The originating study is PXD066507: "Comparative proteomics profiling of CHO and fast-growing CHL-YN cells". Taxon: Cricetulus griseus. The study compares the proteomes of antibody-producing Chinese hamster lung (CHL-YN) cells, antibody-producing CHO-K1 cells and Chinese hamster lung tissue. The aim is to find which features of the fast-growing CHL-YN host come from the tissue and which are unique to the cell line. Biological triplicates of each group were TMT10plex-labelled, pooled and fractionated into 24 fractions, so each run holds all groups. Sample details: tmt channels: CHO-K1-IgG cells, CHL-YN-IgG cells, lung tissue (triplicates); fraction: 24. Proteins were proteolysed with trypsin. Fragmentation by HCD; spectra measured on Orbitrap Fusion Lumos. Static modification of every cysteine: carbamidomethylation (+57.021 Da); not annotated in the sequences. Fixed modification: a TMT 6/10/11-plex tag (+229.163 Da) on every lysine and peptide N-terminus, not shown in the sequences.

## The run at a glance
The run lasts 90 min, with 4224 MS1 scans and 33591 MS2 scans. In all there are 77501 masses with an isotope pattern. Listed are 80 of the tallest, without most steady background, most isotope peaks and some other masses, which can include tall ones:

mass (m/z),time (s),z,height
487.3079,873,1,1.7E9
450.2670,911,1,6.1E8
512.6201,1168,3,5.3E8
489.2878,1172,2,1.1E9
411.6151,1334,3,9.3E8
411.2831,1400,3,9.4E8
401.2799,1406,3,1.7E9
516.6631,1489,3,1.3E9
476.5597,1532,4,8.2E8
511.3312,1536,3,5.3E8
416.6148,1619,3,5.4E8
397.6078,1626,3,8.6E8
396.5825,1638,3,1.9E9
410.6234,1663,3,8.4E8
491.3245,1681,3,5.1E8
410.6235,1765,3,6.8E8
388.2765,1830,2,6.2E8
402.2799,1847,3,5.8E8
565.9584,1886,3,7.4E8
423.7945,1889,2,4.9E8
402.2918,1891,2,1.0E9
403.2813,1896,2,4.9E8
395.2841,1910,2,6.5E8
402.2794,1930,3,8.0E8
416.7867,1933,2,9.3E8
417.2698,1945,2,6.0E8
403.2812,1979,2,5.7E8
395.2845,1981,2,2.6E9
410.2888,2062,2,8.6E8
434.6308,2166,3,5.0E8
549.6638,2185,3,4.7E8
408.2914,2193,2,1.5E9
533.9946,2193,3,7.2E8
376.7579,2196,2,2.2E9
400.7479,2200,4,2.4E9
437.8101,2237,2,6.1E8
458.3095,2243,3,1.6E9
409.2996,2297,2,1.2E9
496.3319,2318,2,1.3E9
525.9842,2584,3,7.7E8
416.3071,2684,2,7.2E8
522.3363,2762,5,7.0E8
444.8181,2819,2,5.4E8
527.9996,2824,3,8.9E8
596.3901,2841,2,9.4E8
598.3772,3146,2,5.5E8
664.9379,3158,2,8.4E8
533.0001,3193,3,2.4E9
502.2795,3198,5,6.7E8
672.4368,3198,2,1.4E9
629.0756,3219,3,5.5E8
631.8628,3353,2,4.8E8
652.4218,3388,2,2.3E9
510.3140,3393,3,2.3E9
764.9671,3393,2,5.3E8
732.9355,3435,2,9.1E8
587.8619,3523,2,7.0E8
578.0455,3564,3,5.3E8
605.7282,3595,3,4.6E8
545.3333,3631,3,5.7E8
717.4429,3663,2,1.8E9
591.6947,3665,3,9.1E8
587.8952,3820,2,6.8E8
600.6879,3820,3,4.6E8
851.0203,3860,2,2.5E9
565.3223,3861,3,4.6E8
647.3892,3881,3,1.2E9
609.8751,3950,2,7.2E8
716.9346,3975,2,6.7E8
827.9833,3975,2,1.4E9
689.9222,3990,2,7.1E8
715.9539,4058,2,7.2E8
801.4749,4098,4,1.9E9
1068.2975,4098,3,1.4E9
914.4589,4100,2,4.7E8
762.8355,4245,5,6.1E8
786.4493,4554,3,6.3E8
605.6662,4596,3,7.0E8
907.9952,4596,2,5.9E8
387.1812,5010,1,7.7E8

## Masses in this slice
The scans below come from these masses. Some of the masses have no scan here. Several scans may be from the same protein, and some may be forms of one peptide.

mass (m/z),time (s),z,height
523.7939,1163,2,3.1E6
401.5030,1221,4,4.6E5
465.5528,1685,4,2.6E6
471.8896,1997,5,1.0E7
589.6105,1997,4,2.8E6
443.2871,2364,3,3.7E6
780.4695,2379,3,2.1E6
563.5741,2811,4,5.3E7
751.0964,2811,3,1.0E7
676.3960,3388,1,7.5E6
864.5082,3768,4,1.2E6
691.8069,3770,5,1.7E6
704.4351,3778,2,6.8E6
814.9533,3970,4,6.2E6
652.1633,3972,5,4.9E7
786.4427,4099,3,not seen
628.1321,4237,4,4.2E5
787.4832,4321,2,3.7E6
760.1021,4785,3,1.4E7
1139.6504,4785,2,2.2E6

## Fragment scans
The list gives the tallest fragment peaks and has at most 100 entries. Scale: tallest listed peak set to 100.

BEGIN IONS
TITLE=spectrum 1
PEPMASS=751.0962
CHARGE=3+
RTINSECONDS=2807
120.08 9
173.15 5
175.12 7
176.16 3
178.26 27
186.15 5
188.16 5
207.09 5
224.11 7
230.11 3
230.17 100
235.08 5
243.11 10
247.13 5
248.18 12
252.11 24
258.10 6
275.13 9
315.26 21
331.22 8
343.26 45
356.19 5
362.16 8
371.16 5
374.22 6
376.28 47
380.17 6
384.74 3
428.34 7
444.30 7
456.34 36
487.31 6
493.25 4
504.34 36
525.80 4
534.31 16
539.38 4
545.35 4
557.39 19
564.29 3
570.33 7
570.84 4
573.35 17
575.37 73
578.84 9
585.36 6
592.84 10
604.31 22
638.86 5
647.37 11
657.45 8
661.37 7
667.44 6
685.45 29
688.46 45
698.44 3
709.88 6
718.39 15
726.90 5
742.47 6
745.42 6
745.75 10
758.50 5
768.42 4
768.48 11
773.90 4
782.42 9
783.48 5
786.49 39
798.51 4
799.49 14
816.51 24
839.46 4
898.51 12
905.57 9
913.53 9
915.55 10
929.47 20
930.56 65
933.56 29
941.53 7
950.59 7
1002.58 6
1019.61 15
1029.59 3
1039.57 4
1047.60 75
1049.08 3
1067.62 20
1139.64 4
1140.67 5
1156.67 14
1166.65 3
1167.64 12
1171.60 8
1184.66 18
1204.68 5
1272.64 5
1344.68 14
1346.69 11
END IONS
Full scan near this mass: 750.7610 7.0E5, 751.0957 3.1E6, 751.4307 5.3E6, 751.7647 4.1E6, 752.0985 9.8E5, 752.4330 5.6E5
Proposed sequence: LITQTFNHHNQLAQK
Estimated probability: 99%
Could also be: -
Ions assigned:
ion	m/z
Imm-F	120.08
internal-NH-CO	224.11
internal-TQ	230.11
whole tag	230.17
internal-NQ	243.11
internal-HH-CO	247.13
internal-NH	252.11
internal-HH	275.13
a1	315.26
b1	343.26
internal-NQL	356.19
y1	376.28
internal-HNQ	380.17
a2	428.34
b2	456.34
y2-NH3	487.31
internal-HNQL	493.25
y2	504.34
y7-NH3^2+	525.80
y7^2+	534.31
b3-H2O	539.38
b3	557.39
y3	575.37
b8^2+	592.84
a4	657.45
b9^2+	661.37
b4-H2O	667.44
b4	685.45
y4	688.46
b10-NH3^2+	709.88
b10^2+	718.39
parent-NH3^3+	745.42
parent-NH3^3+ isotope	745.75
a5	758.50
b5-H2O	768.48
b11-NH3^2+	773.90
b11^2+	782.42
b5	786.49
y5-NH3	799.49
y5	816.51
a6	905.57
y6-NH3	913.53
b6-H2O	915.55
y6	930.56
b6	933.56
a7	1019.61
b7-H2O	1029.59
b7	1047.60
y7	1067.62
a8	1156.67
b8-H2O	1166.65
b8-NH3	1167.64
b8	1184.66
y8	1204.68

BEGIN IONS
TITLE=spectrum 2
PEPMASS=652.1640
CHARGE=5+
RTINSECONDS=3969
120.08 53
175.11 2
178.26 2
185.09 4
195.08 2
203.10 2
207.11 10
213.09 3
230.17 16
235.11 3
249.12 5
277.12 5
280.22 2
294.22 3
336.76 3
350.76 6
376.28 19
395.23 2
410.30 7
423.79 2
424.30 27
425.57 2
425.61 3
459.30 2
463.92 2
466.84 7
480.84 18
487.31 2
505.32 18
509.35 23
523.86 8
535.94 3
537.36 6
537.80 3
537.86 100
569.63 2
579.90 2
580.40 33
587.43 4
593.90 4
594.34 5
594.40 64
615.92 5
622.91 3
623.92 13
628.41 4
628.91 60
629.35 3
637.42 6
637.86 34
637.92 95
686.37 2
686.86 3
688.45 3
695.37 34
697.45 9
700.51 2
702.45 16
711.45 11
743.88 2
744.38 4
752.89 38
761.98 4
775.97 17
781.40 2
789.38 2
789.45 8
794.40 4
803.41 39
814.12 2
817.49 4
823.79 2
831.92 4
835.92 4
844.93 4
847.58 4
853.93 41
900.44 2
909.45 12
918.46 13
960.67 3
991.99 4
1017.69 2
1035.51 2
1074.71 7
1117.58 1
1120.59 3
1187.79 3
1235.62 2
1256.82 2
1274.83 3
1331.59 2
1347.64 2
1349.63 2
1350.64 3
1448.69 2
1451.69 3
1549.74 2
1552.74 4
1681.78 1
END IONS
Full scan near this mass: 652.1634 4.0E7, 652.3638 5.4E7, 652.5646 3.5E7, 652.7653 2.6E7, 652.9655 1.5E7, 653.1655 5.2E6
Proposed sequence: KLFIGGLSFETTDDSLREHFEK
Estimated probability: 99%
Could also be: -
Ions assigned:
ion	m/z
Imm-F	120.08
internal-TT-CO	175.11
internal-TT-H2O	185.09
internal-TT	203.10
internal-SF-CO	207.11
whole tag	230.17
internal-SF	235.11
internal-FE-CO	249.12
internal-FE	277.12
b1^2+	294.22
b2^2+	350.76
y1	376.28
y4^2+	395.23
b3^2+	424.30
y8^3+	425.57
y9^3+	463.92
b4^2+	480.84
y2-H2O	487.31
y2	505.32
b5^2+	509.35
y11^3+	535.94
y6^2+	537.80
b6^2+	537.86
y12^3+	569.63
b1	587.43
y7^2+	594.34
b7^2+	594.40
b8-H2O^2+	628.91
y8-NH3^2+	629.35
y8^2+	637.86
b8^2+	637.92
y9-H2O^2+	686.37
y9-NH3^2+	686.86
y9^2+	695.37
b2	700.51
b9-H2O^2+	702.45
b9^2+	711.45
y10-H2O^2+	743.88
y10-NH3^2+	744.38
y10^2+	752.89
b10^2+	775.97
y4	789.45
y11-H2O^2+	794.40
y11^2+	803.41
b11-H2O^2+	817.49
y12-H2O^2+	844.93
b3	847.58
y12^2+	853.93
y13-H2O^2+	909.45
y13^2+	918.46
b4	960.67
y14^2+	991.99
b5	1017.69
y15^2+	1035.51
b6	1074.71
b7	1187.79
b8-H2O	1256.82
b8	1274.83

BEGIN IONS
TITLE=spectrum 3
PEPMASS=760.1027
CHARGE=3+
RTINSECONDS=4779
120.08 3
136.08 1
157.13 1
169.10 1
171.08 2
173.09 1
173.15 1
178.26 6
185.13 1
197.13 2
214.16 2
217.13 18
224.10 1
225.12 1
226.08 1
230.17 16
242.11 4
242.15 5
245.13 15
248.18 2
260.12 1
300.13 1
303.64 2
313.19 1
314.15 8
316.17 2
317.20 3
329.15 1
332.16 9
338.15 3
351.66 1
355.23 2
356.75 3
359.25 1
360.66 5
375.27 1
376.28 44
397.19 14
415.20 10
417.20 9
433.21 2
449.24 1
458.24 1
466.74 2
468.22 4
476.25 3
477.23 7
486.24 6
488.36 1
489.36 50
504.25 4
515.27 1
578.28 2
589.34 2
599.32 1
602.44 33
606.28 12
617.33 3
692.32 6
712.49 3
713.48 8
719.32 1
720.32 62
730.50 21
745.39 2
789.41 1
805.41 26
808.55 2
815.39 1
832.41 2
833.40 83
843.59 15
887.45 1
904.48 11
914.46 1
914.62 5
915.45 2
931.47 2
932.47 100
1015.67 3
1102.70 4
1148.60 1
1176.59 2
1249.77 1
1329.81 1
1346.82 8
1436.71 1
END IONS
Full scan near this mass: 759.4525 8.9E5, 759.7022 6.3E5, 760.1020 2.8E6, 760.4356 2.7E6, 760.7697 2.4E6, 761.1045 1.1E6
Proposed sequence: SCENLVPFSTALQLLK
Estimated probability: 99%
Could also be: -
Ions assigned:
ion	m/z
Imm-F	120.08
internal-AL-CO	157.13
internal-TA	173.09
internal-AL	185.13
internal-VP	197.13
internal-LQ-CO	214.16
internal-PF-CO	217.13
whole tag	230.17
internal-STA-H2O	242.11
internal-LQ	242.15
internal-PF	245.13
internal-STA	260.12
internal-ALQ	313.19
internal-PFS-H2O	314.15
b1	317.20
internal-PFS	332.16
internal-LQL	355.23
y1-NH3	359.25
y1	376.28
internal-PFST	433.21
a2	449.24
b2	477.23
y2	489.36
internal-PFSTA	504.25
a3	578.28
y3	602.44
b3	606.28
internal-PFSTAL	617.33
a4	692.32
y4-H2O	712.49
y4-NH3	713.48
b4	720.32
y4	730.50
a5	805.41
b5-H2O	815.39
b5	833.40
y5	843.59
a6	904.48
b6-H2O	914.46
y6	914.62
b6-NH3	915.45
b6	932.47
y7	1015.67
y8	1102.70
a8	1148.60
b8	1176.59
y9	1249.77
y10-NH3	1329.81
y10	1346.82

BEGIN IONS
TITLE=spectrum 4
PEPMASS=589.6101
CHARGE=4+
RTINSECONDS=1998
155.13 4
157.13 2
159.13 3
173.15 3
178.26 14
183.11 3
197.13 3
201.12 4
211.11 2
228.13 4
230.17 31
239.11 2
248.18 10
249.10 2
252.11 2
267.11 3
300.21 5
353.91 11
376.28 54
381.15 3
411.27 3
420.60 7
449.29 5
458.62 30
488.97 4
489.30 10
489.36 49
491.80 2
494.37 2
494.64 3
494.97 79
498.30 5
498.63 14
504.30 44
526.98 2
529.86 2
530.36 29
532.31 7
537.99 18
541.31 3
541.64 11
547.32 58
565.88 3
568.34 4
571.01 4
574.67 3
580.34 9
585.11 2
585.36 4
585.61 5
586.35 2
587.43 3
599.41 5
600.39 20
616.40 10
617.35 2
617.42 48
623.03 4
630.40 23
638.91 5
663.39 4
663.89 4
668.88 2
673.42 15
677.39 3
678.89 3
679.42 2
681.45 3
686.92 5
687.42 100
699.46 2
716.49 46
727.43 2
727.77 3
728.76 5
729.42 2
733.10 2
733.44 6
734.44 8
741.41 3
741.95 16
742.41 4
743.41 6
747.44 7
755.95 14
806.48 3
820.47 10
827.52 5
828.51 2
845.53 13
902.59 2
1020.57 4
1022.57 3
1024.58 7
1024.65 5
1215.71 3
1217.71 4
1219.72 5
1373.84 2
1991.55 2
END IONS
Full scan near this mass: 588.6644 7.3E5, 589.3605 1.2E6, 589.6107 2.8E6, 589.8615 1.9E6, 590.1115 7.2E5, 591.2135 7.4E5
Proposed sequence: KKDAENHEVQLK
Estimated probability: 99%
Could also be: -
Ions assigned:
ion	m/z
internal-VQ	228.13
whole tag	230.17
internal-HE-CO	239.11
internal-HE-H2O	249.10
internal-NH	252.11
internal-HE	267.11
b3^3+	353.91
y1	376.28
internal-ENH	381.15
b5^3+	420.60
b6^3+	458.62
y2	489.36
y6^2+	491.80
b7^3+	504.30
b3^2+	530.36
b8^3+	547.32
b4^2+	565.88
b9^3+	580.34
parent-H2O^4+	585.11
parent-NH3^4+	585.36
parent-NH3^4+ isotope	585.61
b1	587.43
y3-H2O	599.41
y3-NH3	600.39
y3	617.42
b10^3+	623.03
b5^2+	630.40
b6^2+	687.42
y4-NH3	699.46
y4	716.49
b7-NH3^2+	747.44
b7^2+	755.95
b8^2+	820.47
y5-H2O	827.52
y5-NH3	828.51
y5	845.53
b6	1373.84

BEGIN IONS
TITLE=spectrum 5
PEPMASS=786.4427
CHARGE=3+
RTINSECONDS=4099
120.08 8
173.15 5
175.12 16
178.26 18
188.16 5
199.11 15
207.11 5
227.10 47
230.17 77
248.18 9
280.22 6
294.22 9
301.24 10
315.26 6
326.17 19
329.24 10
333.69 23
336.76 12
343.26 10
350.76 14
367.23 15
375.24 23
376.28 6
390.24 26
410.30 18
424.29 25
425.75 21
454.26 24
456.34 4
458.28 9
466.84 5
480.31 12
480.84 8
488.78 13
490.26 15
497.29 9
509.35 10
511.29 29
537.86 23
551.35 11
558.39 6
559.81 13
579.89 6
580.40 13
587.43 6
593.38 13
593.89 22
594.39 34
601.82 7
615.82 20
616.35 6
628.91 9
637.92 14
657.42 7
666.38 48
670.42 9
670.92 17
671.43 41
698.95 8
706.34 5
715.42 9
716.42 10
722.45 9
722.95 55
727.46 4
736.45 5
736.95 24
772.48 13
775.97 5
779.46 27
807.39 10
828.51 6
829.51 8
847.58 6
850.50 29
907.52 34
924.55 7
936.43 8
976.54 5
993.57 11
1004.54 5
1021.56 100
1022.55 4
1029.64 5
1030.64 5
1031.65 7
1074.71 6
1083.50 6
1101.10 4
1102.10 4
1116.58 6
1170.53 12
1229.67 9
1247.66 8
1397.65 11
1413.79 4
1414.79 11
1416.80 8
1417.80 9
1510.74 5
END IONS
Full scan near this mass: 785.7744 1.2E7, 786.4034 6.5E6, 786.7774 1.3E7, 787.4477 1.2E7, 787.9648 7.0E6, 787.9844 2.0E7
Against scan 2, the neutral mass is about 899.48 Da lighter. Shared peaks include scan 2's b3, b3^2+, b4^2+, b5^2+, b6, b6^2+, b8^2+ and b10^2+.
Proposed sequence: KLFIGGLSFETTDDSLR
Estimated probability: 99%
Could also be: -
Ions assigned:
ion	m/z
Imm-F	120.08
y1	175.12
whole tag	230.17
b1^2+	294.22
b2^2+	350.76
y3	375.24
b3^2+	424.29
b4^2+	480.84
y4	490.26
b5^2+	509.35
b6^2+	537.86
b1	587.43
b8-H2O^2+	628.91
b8^2+	637.92
y6	706.34
b10^2+	775.97
y7	807.39
b3	847.58
y8	936.43
b6	1074.71
y9	1083.50
y10	1170.53
y13	1397.65
y14	1510.74

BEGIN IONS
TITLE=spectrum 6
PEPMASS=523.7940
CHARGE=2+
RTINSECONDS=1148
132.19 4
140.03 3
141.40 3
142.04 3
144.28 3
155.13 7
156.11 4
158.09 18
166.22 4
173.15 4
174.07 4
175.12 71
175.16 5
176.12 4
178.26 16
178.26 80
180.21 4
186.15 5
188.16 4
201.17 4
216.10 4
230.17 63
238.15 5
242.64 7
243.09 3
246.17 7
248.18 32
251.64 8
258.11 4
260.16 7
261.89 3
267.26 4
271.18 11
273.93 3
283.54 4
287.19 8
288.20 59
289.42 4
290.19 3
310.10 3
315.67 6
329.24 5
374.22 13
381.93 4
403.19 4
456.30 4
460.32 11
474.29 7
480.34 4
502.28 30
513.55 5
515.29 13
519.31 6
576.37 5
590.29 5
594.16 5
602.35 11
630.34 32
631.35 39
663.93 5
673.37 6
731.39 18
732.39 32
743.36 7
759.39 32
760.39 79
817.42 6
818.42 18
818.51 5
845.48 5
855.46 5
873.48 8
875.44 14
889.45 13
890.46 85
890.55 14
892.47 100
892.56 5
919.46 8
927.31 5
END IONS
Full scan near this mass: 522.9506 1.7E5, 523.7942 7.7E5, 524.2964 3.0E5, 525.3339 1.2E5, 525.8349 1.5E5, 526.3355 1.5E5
Proposed sequence: GSQQELR
Estimated probability: 98%
Could also be: -
Ions assigned:
ion	m/z
y1-NH3	158.09
y1	175.12
whole tag	230.17
y2-NH3	271.18
b1	287.19
y2	288.20
b2	374.22
a3	474.29
b3	502.28
a4	602.35
b4	630.34
a5	731.39
b5	759.39

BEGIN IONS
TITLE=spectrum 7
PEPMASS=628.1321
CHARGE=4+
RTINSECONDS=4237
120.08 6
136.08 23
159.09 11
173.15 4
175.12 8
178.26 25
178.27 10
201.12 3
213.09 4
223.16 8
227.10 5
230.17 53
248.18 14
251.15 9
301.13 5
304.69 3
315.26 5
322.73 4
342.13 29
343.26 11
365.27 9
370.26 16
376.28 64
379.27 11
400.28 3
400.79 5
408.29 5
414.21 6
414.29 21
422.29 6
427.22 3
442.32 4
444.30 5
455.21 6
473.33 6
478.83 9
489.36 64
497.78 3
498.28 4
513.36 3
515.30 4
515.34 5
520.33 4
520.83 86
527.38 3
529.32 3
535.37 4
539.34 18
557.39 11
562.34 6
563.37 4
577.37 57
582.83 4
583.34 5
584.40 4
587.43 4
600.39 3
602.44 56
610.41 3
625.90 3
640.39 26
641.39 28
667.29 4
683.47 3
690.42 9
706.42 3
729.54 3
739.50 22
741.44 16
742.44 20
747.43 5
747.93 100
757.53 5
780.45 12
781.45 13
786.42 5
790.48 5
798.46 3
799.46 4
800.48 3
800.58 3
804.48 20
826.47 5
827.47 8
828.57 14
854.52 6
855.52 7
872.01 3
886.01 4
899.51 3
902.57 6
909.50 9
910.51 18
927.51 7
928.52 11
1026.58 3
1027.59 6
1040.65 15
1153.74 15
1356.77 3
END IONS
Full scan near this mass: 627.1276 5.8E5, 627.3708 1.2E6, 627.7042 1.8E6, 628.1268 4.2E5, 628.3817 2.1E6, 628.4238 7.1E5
Proposed sequence: KGLAPDLPEDLYHLIK
Estimated probability: 50%
Could also be: KGLAPDIPEDLYHLIK (50%)
Ions assigned, assuming the first:
ion	m/z
Imm-Y	136.08
internal-PD	213.09
internal-HL-CO	223.16
internal-PE	227.10
whole tag	230.17
internal-HL	251.15
internal-YH	301.13
b2^2+	322.73
internal-PED	342.13
y4^2+	370.26
y1	376.28
b3^2+	379.27
internal-LYH	414.21
internal-DLPE	455.21
y2	489.36
b6^2+	520.83
b7^2+	577.37
b1	587.43
y3	602.44
b8^2+	625.90
internal-PDLPED	667.29
b9^2+	690.42
a3	729.54
y4	739.50
b10^2+	747.93
b3	757.53
a4	800.58
b11^2+	804.48
b4	828.57
b12^2+	886.01
y5	902.57
b6	1040.65
b7	1153.74
y9	1356.77

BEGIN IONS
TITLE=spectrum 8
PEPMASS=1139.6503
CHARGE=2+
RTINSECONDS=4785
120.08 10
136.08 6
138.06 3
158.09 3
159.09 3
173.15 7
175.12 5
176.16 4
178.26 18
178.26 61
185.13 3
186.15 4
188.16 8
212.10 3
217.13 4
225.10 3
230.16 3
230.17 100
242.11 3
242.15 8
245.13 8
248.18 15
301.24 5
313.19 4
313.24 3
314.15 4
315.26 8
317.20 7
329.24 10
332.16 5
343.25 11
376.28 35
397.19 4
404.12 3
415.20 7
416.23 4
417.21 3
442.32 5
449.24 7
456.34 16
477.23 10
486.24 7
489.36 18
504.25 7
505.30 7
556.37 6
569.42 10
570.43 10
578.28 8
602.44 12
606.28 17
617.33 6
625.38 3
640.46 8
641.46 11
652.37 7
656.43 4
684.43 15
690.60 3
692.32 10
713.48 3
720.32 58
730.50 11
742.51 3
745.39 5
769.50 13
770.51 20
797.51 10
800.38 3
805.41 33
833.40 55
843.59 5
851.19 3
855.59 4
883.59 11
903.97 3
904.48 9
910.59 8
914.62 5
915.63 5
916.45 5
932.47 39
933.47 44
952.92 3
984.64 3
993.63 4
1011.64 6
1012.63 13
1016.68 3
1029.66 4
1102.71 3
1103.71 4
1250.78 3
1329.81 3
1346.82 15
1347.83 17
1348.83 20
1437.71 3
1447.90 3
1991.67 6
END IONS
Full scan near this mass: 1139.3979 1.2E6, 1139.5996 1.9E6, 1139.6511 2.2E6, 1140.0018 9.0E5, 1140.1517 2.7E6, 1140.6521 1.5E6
Same neutral mass as scan 3, in a different charge state and at about the same time. Shared peaks include that scan's y1, y2, y3, y4, y5, y6, y8 and y10.
Proposed sequence: SCENLVPFSTALQLLK
Estimated probability: 99%
Could also be: -
Ions assigned:
ion	m/z
Imm-F	120.08
whole tag	230.17
internal-ALQ	313.19
internal-PFS-H2O	314.15
b1	317.20
internal-PFS	332.16
y1	376.28
internal-CEN	404.12
a2	449.24
b2	477.23
y2	489.36
internal-PFSTA	504.25
a3	578.28
y3	602.44
b3	606.28
internal-PFSTAL	617.33
a4	692.32
y4-NH3	713.48
b4	720.32
y4	730.50
a5	805.41
b5	833.40
y5	843.59
a6	904.48
y6	914.62
y6 isotope	915.63
b6	932.47
b6 isotope	933.47
y8	1102.71
y8 isotope	1103.71
y10	1346.82
y10 isotope	1347.83
y10 2nd isotope	1348.83

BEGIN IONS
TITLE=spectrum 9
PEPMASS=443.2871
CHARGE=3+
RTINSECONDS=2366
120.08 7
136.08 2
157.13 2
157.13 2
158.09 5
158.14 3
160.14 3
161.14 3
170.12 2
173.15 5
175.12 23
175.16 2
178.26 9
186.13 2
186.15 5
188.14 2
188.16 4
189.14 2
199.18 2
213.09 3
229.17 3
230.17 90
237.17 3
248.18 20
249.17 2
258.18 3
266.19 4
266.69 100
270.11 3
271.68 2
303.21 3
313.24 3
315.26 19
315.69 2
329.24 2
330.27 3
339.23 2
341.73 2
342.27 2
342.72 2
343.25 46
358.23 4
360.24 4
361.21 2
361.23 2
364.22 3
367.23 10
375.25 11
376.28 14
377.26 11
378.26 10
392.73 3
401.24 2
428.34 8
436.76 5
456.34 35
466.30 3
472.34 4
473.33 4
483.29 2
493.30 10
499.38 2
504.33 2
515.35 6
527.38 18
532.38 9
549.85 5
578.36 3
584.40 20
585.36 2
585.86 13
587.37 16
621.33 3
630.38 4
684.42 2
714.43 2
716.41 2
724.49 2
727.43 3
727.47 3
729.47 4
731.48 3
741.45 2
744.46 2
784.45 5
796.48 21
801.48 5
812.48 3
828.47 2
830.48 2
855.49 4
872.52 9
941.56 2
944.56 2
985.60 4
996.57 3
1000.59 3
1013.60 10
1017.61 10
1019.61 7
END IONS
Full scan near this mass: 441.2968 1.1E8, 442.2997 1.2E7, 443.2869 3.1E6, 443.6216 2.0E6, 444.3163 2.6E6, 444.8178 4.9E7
Proposed sequence: LIAGPDKR
Estimated probability: 99%
Could also be: -
Ions assigned:
ion	m/z
y1-NH3	158.09
y1	175.12
internal-PD	213.09
whole tag	230.17
y2-NH3^2+	258.18
y2^2+	266.69
internal-GPD	270.11
a1	315.26
y3-NH3^2+	315.69
b1	343.25
y4-NH3^2+	364.22
y5-NH3^2+	392.73
y5^2+	401.24
a2	428.34
y6^2+	436.76
b2	456.34
y7^2+	493.30
a3	499.38
y2-NH3	515.35
b3	527.38
y2	532.38
b4	584.40
y3-NH3	630.38
y4-NH3	727.43
y4	744.46
y5-NH3	784.45
b6	796.48
y5	801.48
y6-NH3	855.49
y6	872.52
y7	985.60

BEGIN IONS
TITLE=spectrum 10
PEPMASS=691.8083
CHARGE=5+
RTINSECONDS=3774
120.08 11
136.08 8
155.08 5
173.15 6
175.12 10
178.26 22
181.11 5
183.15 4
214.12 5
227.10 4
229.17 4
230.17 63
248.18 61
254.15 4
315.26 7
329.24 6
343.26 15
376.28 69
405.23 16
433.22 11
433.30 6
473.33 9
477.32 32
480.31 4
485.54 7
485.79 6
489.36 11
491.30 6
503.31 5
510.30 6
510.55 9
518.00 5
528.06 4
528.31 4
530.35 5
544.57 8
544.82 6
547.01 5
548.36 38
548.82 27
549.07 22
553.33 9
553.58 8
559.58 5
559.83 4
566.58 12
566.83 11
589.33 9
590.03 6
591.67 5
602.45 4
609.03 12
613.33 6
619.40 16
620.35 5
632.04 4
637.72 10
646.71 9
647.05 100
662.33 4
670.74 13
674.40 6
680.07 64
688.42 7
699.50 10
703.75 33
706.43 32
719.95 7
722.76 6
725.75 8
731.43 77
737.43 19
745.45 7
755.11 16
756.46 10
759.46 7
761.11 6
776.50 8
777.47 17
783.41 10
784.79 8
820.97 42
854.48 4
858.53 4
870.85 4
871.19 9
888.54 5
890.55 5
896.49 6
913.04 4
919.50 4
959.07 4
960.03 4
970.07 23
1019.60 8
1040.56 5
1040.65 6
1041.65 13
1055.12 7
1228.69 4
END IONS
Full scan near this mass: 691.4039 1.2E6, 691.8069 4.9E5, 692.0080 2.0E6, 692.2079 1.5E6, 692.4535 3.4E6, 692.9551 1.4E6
Proposed sequence: KKVEHEISEGNVATAAAAALASAATK
Estimated probability: 99%
Could also be: -
Ions assigned:
ion	m/z
internal-NV	214.12
whole tag	230.17
y1	376.28
y2	477.32
b6^3+	480.31
b7^3+	518.00
y3-H2O	530.35
b8^3+	547.01
y3	548.36
b9^3+	590.03
b10^3+	609.03
y4	619.40
b11^3+	647.05
b12^3+	680.07
y5-H2O	688.42
b13^3+	703.75
y5	706.43
b6^2+	719.95
b14^3+	737.43
y6-H2O	759.46
b15^3+	761.11
b7^2+	776.50
y6	777.47
b16^3+	784.79
y7	890.55
b10^2+	913.04
b11^2+	970.07
b12^2+	1019.60
b13^2+	1055.12

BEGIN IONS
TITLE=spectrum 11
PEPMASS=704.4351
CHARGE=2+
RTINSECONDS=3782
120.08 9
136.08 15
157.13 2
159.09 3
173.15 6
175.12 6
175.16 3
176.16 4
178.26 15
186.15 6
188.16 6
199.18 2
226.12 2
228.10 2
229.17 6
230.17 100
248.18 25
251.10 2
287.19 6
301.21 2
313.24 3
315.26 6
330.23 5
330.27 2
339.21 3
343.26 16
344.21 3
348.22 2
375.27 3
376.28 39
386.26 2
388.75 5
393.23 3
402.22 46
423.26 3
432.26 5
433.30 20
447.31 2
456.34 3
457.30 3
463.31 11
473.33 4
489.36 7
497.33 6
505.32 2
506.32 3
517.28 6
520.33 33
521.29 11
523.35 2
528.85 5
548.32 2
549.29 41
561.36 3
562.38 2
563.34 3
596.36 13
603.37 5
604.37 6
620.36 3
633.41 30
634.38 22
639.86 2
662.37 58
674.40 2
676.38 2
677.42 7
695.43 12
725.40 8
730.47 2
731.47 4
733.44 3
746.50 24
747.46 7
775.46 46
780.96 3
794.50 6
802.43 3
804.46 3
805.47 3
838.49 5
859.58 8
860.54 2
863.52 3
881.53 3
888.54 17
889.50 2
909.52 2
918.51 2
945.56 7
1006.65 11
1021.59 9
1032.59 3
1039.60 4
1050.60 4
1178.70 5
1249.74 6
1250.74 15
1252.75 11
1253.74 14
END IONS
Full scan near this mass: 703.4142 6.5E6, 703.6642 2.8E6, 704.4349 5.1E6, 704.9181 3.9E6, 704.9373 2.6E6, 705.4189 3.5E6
Proposed sequence: GDFIIIGSK
Estimated probability: 99%
Could also be: -
Ions assigned:
ion	m/z
Imm-F	120.08
whole tag	230.17
b1	287.19
y1	376.28
b2	402.22
y2	463.31
y3	520.33
a3	521.29
b3	549.29
y4	633.41
a4	634.38
b4	662.37
parent-H2O^2+	695.43
y5	746.50
a5	747.46
b5	775.46
y6	859.58
b6	888.54
b7	945.56
y7	1006.65
b8	1032.59

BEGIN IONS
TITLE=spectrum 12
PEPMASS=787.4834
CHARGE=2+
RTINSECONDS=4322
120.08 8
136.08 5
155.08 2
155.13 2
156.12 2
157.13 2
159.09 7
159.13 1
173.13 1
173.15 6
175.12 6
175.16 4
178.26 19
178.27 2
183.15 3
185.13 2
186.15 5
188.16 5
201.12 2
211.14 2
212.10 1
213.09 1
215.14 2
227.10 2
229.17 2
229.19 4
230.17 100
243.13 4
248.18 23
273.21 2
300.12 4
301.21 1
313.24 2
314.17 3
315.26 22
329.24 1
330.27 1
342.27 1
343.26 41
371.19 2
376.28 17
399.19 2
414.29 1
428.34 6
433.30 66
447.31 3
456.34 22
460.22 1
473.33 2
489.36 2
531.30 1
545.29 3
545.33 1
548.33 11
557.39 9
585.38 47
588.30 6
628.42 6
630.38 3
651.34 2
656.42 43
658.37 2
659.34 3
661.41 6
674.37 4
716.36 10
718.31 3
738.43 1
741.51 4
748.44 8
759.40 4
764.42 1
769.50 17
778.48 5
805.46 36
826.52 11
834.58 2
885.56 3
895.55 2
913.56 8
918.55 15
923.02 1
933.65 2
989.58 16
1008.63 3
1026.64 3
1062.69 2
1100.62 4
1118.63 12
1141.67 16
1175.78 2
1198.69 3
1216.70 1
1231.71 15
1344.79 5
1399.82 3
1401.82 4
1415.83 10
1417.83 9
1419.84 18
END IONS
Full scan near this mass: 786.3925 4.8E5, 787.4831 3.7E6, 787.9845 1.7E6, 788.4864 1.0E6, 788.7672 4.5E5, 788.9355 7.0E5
Proposed sequence: LLEAIGSLDGK
Estimated probability: 99%
Could also be: -
Ions assigned:
ion	m/z
internal-AI-CO	157.13
internal-SL-CO	173.13
internal-AI	185.13
internal-SL	201.12
internal-LE-CO	215.14
whole tag	230.17
internal-LE	243.13
internal-LEA	314.17
a1	315.26
b1	343.26
internal-EAIG	371.19
y1	376.28
a2	428.34
y2	433.30
b2	456.34
y3-NH3	531.30
y3	548.33
a3	557.39
b3	585.38
a4	628.42
b4	656.42
y4	661.41
a5	741.51
y5	748.44
b5	769.50
parent-H2O^2+	778.48
y6	805.46
b6	826.52
a7	885.56
b7-H2O	895.55
b7	913.56
y7	918.55
y8	989.58
b8-H2O	1008.63
b8	1026.64
y9-H2O	1100.62
y9	1118.63
b9	1141.67
b10	1198.69
y10	1231.71

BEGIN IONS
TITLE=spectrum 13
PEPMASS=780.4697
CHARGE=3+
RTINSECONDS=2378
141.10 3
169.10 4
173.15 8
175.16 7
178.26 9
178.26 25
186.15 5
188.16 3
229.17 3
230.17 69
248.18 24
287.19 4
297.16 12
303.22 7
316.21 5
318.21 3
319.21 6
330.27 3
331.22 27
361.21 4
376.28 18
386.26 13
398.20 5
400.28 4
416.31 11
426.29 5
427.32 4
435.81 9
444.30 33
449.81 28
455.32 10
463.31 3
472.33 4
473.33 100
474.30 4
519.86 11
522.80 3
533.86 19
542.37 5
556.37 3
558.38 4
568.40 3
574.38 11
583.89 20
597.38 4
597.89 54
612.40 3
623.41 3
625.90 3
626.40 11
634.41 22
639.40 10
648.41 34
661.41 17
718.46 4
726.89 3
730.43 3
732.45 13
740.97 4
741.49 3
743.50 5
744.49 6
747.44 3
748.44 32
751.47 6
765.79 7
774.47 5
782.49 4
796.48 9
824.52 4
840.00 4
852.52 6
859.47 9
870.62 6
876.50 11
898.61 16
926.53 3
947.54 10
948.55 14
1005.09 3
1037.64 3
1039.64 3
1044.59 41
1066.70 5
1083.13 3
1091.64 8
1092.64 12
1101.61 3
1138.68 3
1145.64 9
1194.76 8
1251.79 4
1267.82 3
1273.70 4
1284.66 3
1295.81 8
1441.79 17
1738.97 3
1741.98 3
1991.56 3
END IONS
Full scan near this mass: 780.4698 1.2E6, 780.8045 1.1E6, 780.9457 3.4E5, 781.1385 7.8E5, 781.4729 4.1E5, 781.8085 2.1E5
Proposed sequence: TLPKPAQTPAQSSTPK
Estimated probability: 99%
Could also be: -
Ions assigned:
ion	m/z
internal-PA-CO	141.10
internal-PA	169.10
whole tag	230.17
internal-PAQ	297.16
a1	303.22
b1	331.22
y1	376.28
internal-PAQT	398.20
a2	416.31
b2-H2O	426.29
b2	444.30
b4^2+	449.81
y2-H2O	455.32
y2	473.33
y8^2+	522.80
b6^2+	533.86
y3-H2O	556.37
internal-LPK	568.40
y3	574.38
b7^2+	597.89
internal-PKPA	623.41
b8-H2O^2+	639.40
b8^2+	648.41
y4	661.41
y5-H2O	730.43
b10^2+	732.45
y5	748.44
internal-PKPAQ	751.47
parent-H2O^3+	774.47
b11^2+	796.48
b12^2+	840.00
internal-PKPAQT	852.52
y6-NH3	859.47
a4	870.62
y6	876.50
b4	898.61
y7	947.54
y14^2+	948.55
y15^2+	1005.09
y8	1044.59
b6	1066.70
y9	1145.64
b7	1194.76
a8	1267.82
y10	1273.70
b8	1295.81
y12	1441.79

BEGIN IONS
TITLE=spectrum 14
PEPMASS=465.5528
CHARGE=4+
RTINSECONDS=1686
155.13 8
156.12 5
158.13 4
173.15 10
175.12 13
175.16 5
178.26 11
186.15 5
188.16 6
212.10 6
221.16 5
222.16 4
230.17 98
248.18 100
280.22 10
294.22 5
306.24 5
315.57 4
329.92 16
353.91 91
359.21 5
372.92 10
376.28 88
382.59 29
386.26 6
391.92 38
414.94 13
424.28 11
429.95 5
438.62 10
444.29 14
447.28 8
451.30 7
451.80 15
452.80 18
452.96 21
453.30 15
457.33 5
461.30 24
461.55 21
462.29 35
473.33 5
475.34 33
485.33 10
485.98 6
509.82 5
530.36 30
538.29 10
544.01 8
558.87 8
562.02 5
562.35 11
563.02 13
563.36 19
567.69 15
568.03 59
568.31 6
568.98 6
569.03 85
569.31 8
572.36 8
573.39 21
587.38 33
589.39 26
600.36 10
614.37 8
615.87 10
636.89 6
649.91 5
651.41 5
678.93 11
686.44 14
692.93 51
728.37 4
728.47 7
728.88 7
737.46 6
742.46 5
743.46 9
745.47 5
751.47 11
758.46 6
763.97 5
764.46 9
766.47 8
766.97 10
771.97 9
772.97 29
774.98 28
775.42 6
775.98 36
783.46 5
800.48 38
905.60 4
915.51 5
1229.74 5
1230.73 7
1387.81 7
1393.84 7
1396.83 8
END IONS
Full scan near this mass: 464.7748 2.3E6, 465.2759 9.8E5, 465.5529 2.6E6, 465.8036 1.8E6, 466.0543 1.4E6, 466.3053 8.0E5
Proposed sequence: KKDGGPNVK
Estimated probability: 99%
Could also be: -
Ions assigned:
ion	m/z
internal-GGP	212.10
whole tag	230.17
b1^2+	294.22
b2^3+	315.57
b3^3+	353.91
b4^3+	372.92
y1	376.28
b5^3+	391.92
b6^3+	424.28
y2-H2O	457.33
parent-NH3^4+	461.30
parent-NH3^4+ isotope	461.55
b7^3+	462.29
y2	475.34
b3^2+	530.36
b4^2+	558.87
y3-NH3	572.36
b5^2+	587.38
y3	589.39
y8^2+	636.89
y4	686.44
b7^2+	692.93
b8^2+	742.46
y5	743.46
y6-NH3	783.46
y6	800.48
y7	915.51

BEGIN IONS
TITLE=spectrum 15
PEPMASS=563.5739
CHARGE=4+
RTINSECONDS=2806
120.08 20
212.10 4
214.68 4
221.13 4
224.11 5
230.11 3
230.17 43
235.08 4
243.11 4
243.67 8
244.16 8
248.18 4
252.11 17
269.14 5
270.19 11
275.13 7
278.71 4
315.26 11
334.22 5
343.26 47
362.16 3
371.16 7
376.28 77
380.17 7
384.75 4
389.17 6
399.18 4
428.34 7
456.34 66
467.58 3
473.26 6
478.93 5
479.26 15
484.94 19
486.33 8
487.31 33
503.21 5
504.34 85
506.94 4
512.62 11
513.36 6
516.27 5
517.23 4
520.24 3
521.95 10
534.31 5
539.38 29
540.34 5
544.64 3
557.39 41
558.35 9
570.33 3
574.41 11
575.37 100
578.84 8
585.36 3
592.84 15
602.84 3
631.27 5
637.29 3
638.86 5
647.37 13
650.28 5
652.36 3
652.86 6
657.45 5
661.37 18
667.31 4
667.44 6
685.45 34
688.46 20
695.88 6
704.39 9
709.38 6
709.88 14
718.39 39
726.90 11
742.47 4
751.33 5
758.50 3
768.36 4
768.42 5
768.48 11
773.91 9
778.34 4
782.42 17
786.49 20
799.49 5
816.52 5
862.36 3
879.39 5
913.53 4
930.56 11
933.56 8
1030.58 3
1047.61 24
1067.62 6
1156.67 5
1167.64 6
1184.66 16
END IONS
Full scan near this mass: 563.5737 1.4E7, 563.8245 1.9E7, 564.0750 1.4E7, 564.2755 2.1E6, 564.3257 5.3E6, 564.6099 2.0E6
The same neutral mass as scan 1, at another charge and at about the same time. Recurring here: scan 1's y1, y2, y3, y4, y5, y6, y7 and y7^2+.
Proposed sequence: LITQTFNHHNQLAQK
Estimated probability: 99%
Could also be: -
Ions assigned:
ion	m/z
Imm-F	120.08
internal-TQ-H2O	212.10
internal-NH-CO	224.11
internal-TQ	230.11
whole tag	230.17
internal-NQ	243.11
y2-NH3^2+	244.16
internal-NH	252.11
internal-HH	275.13
a1	315.26
b1	343.26
y1	376.28
internal-HNQ	380.17
internal-NHH	389.17
internal-FNH	399.18
a2	428.34
b2	456.34
b10^3+	479.26
y2-H2O	486.33
y2-NH3	487.31
internal-NHHN	503.21
y2	504.34
internal-HHNQ	517.23
b11^3+	521.95
y7^2+	534.31
b3-H2O	539.38
b3	557.39
y3-NH3	558.35
y3	575.37
b8^2+	592.84
y8^2+	602.84
b9-H2O^2+	652.36
b9-NH3^2+	652.86
a4	657.45
b9^2+	661.37
b4-H2O	667.44
b4	685.45
y4	688.46
b10-H2O^2+	709.38
b10-NH3^2+	709.88
b10^2+	718.39
a5	758.50
b5-H2O	768.48
b11-NH3^2+	773.91
b11^2+	782.42
b5	786.49
y5-NH3	799.49
y5	816.52
y6-NH3	913.53
y6	930.56
b6	933.56
b7-NH3	1030.58
b7	1047.61
y7	1067.62
a8	1156.67
b8-NH3	1167.64
b8	1184.66

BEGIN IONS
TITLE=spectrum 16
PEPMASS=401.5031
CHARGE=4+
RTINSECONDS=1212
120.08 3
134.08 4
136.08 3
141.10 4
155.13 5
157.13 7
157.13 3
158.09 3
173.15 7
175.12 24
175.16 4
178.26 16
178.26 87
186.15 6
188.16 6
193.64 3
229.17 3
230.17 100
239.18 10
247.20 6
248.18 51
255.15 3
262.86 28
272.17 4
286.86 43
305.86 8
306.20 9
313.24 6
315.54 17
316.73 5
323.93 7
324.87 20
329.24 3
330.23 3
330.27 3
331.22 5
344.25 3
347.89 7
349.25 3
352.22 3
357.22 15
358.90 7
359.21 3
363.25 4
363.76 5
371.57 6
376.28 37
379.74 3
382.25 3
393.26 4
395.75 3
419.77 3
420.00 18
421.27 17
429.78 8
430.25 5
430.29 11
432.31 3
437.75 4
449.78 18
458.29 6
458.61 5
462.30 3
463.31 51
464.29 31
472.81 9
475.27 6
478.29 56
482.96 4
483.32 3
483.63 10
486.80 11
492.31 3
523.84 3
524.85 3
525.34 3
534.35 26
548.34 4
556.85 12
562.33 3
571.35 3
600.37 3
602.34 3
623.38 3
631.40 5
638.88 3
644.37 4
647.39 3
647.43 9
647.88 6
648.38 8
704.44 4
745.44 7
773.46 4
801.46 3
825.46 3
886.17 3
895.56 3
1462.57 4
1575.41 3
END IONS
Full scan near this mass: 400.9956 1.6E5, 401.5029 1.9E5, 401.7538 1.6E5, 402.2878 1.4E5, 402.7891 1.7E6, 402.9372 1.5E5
Proposed sequence: RKDGGPASK
Estimated probability: 90%
Could also be: -
Ions assigned:
ion	m/z
b1^2+	193.64
whole tag	230.17
b3^3+	286.86
b4^3+	305.86
b4^3+ isotope	306.20
b5^3+	324.87
b6^3+	357.22
b2-NH3^2+	363.76
y1	376.28
b3-NH3^2+	421.27
b3^2+	429.78
b4-NH3^2+	449.78
b4^2+	458.29
y2	463.31
b5-NH3^2+	478.29
b5^2+	486.80
y3	534.35
b7-NH3^2+	562.33
y4	631.40
y6	745.44

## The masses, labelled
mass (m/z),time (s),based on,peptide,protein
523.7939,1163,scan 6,GSQQELR,MLV-related proviral Env polyprotein-like (A0A9J7G795)
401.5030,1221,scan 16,RKDGGPASK,Smarcc1
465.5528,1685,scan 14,KKDGGPNVK,a variant or close relative of Smarcc1
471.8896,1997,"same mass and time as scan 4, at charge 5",KKDAENHEVQLK,Nudc
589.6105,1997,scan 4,KKDAENHEVQLK,Nudc
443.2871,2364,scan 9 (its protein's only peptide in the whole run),LIAGPDKR,Nicotinate phosphoribosyltransferase (A0A061IGU8) (rests on one peptide)
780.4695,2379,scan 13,TLPKPAQTPAQSSTPK,MLV-related proviral Env polyprotein-like (A0A9J7G795)
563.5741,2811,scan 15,LITQTFNHHNQLAQK,Nudc
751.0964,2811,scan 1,LITQTFNHHNQLAQK,Nudc
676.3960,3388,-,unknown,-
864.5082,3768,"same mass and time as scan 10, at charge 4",KKVEHEISEGNVATAAAAALASAATK,Smarcc1
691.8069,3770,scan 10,KKVEHEISEGNVATAAAAALASAATK,Smarcc1
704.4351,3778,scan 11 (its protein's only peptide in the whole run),GDFIIIGSK,Agk (rests on one peptide)
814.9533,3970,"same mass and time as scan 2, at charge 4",KLFIGGLSFETTDDSLREHFEK,Hnrnpa3
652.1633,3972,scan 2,KLFIGGLSFETTDDSLREHFEK,Hnrnpa3
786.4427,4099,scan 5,KLFIGGLSFETTDDSLR,Hnrnpa3
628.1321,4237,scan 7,KGLAPDLPEDLYHLIK (I or L uncertain),RPS13
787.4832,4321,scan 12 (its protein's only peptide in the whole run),LLEAIGSLDGK,U3 small nucleolar RNA-associated protein 14-like A (G3H3X5) (rests on one peptide)
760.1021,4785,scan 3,SCENLVPFSTALQLLK,AIMP2
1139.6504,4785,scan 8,SCENLVPFSTALQLLK,AIMP2

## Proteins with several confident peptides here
- Scans 1, 4 and 15: 2 peptides of Nuclear migration protein nudC (Nudc, A0A061IEW1). These scans cover residues 54-68 and 122-133 of its 331 residues.
- Scans 2 and 5: 2 peptides of Heterogeneous nuclear ribonucleoprotein A3 (Hnrnpa3, A0A8C2LP26). These scans cover residues 36-57 of its 379 residues.
- Scans 6 and 13: 2 peptides of MLV-related proviral Env polyprotein-like (LOC113836328, A0A9J7G795). These scans cover residues 240-255 and 621-627 of its 640 residues.
- Scans 10, 14 and 16: 3 peptides of SWI/SNF complex subunit SMARCC1 isoform X2 (Smarcc1, A0A8C2LFA2) or of its close relatives.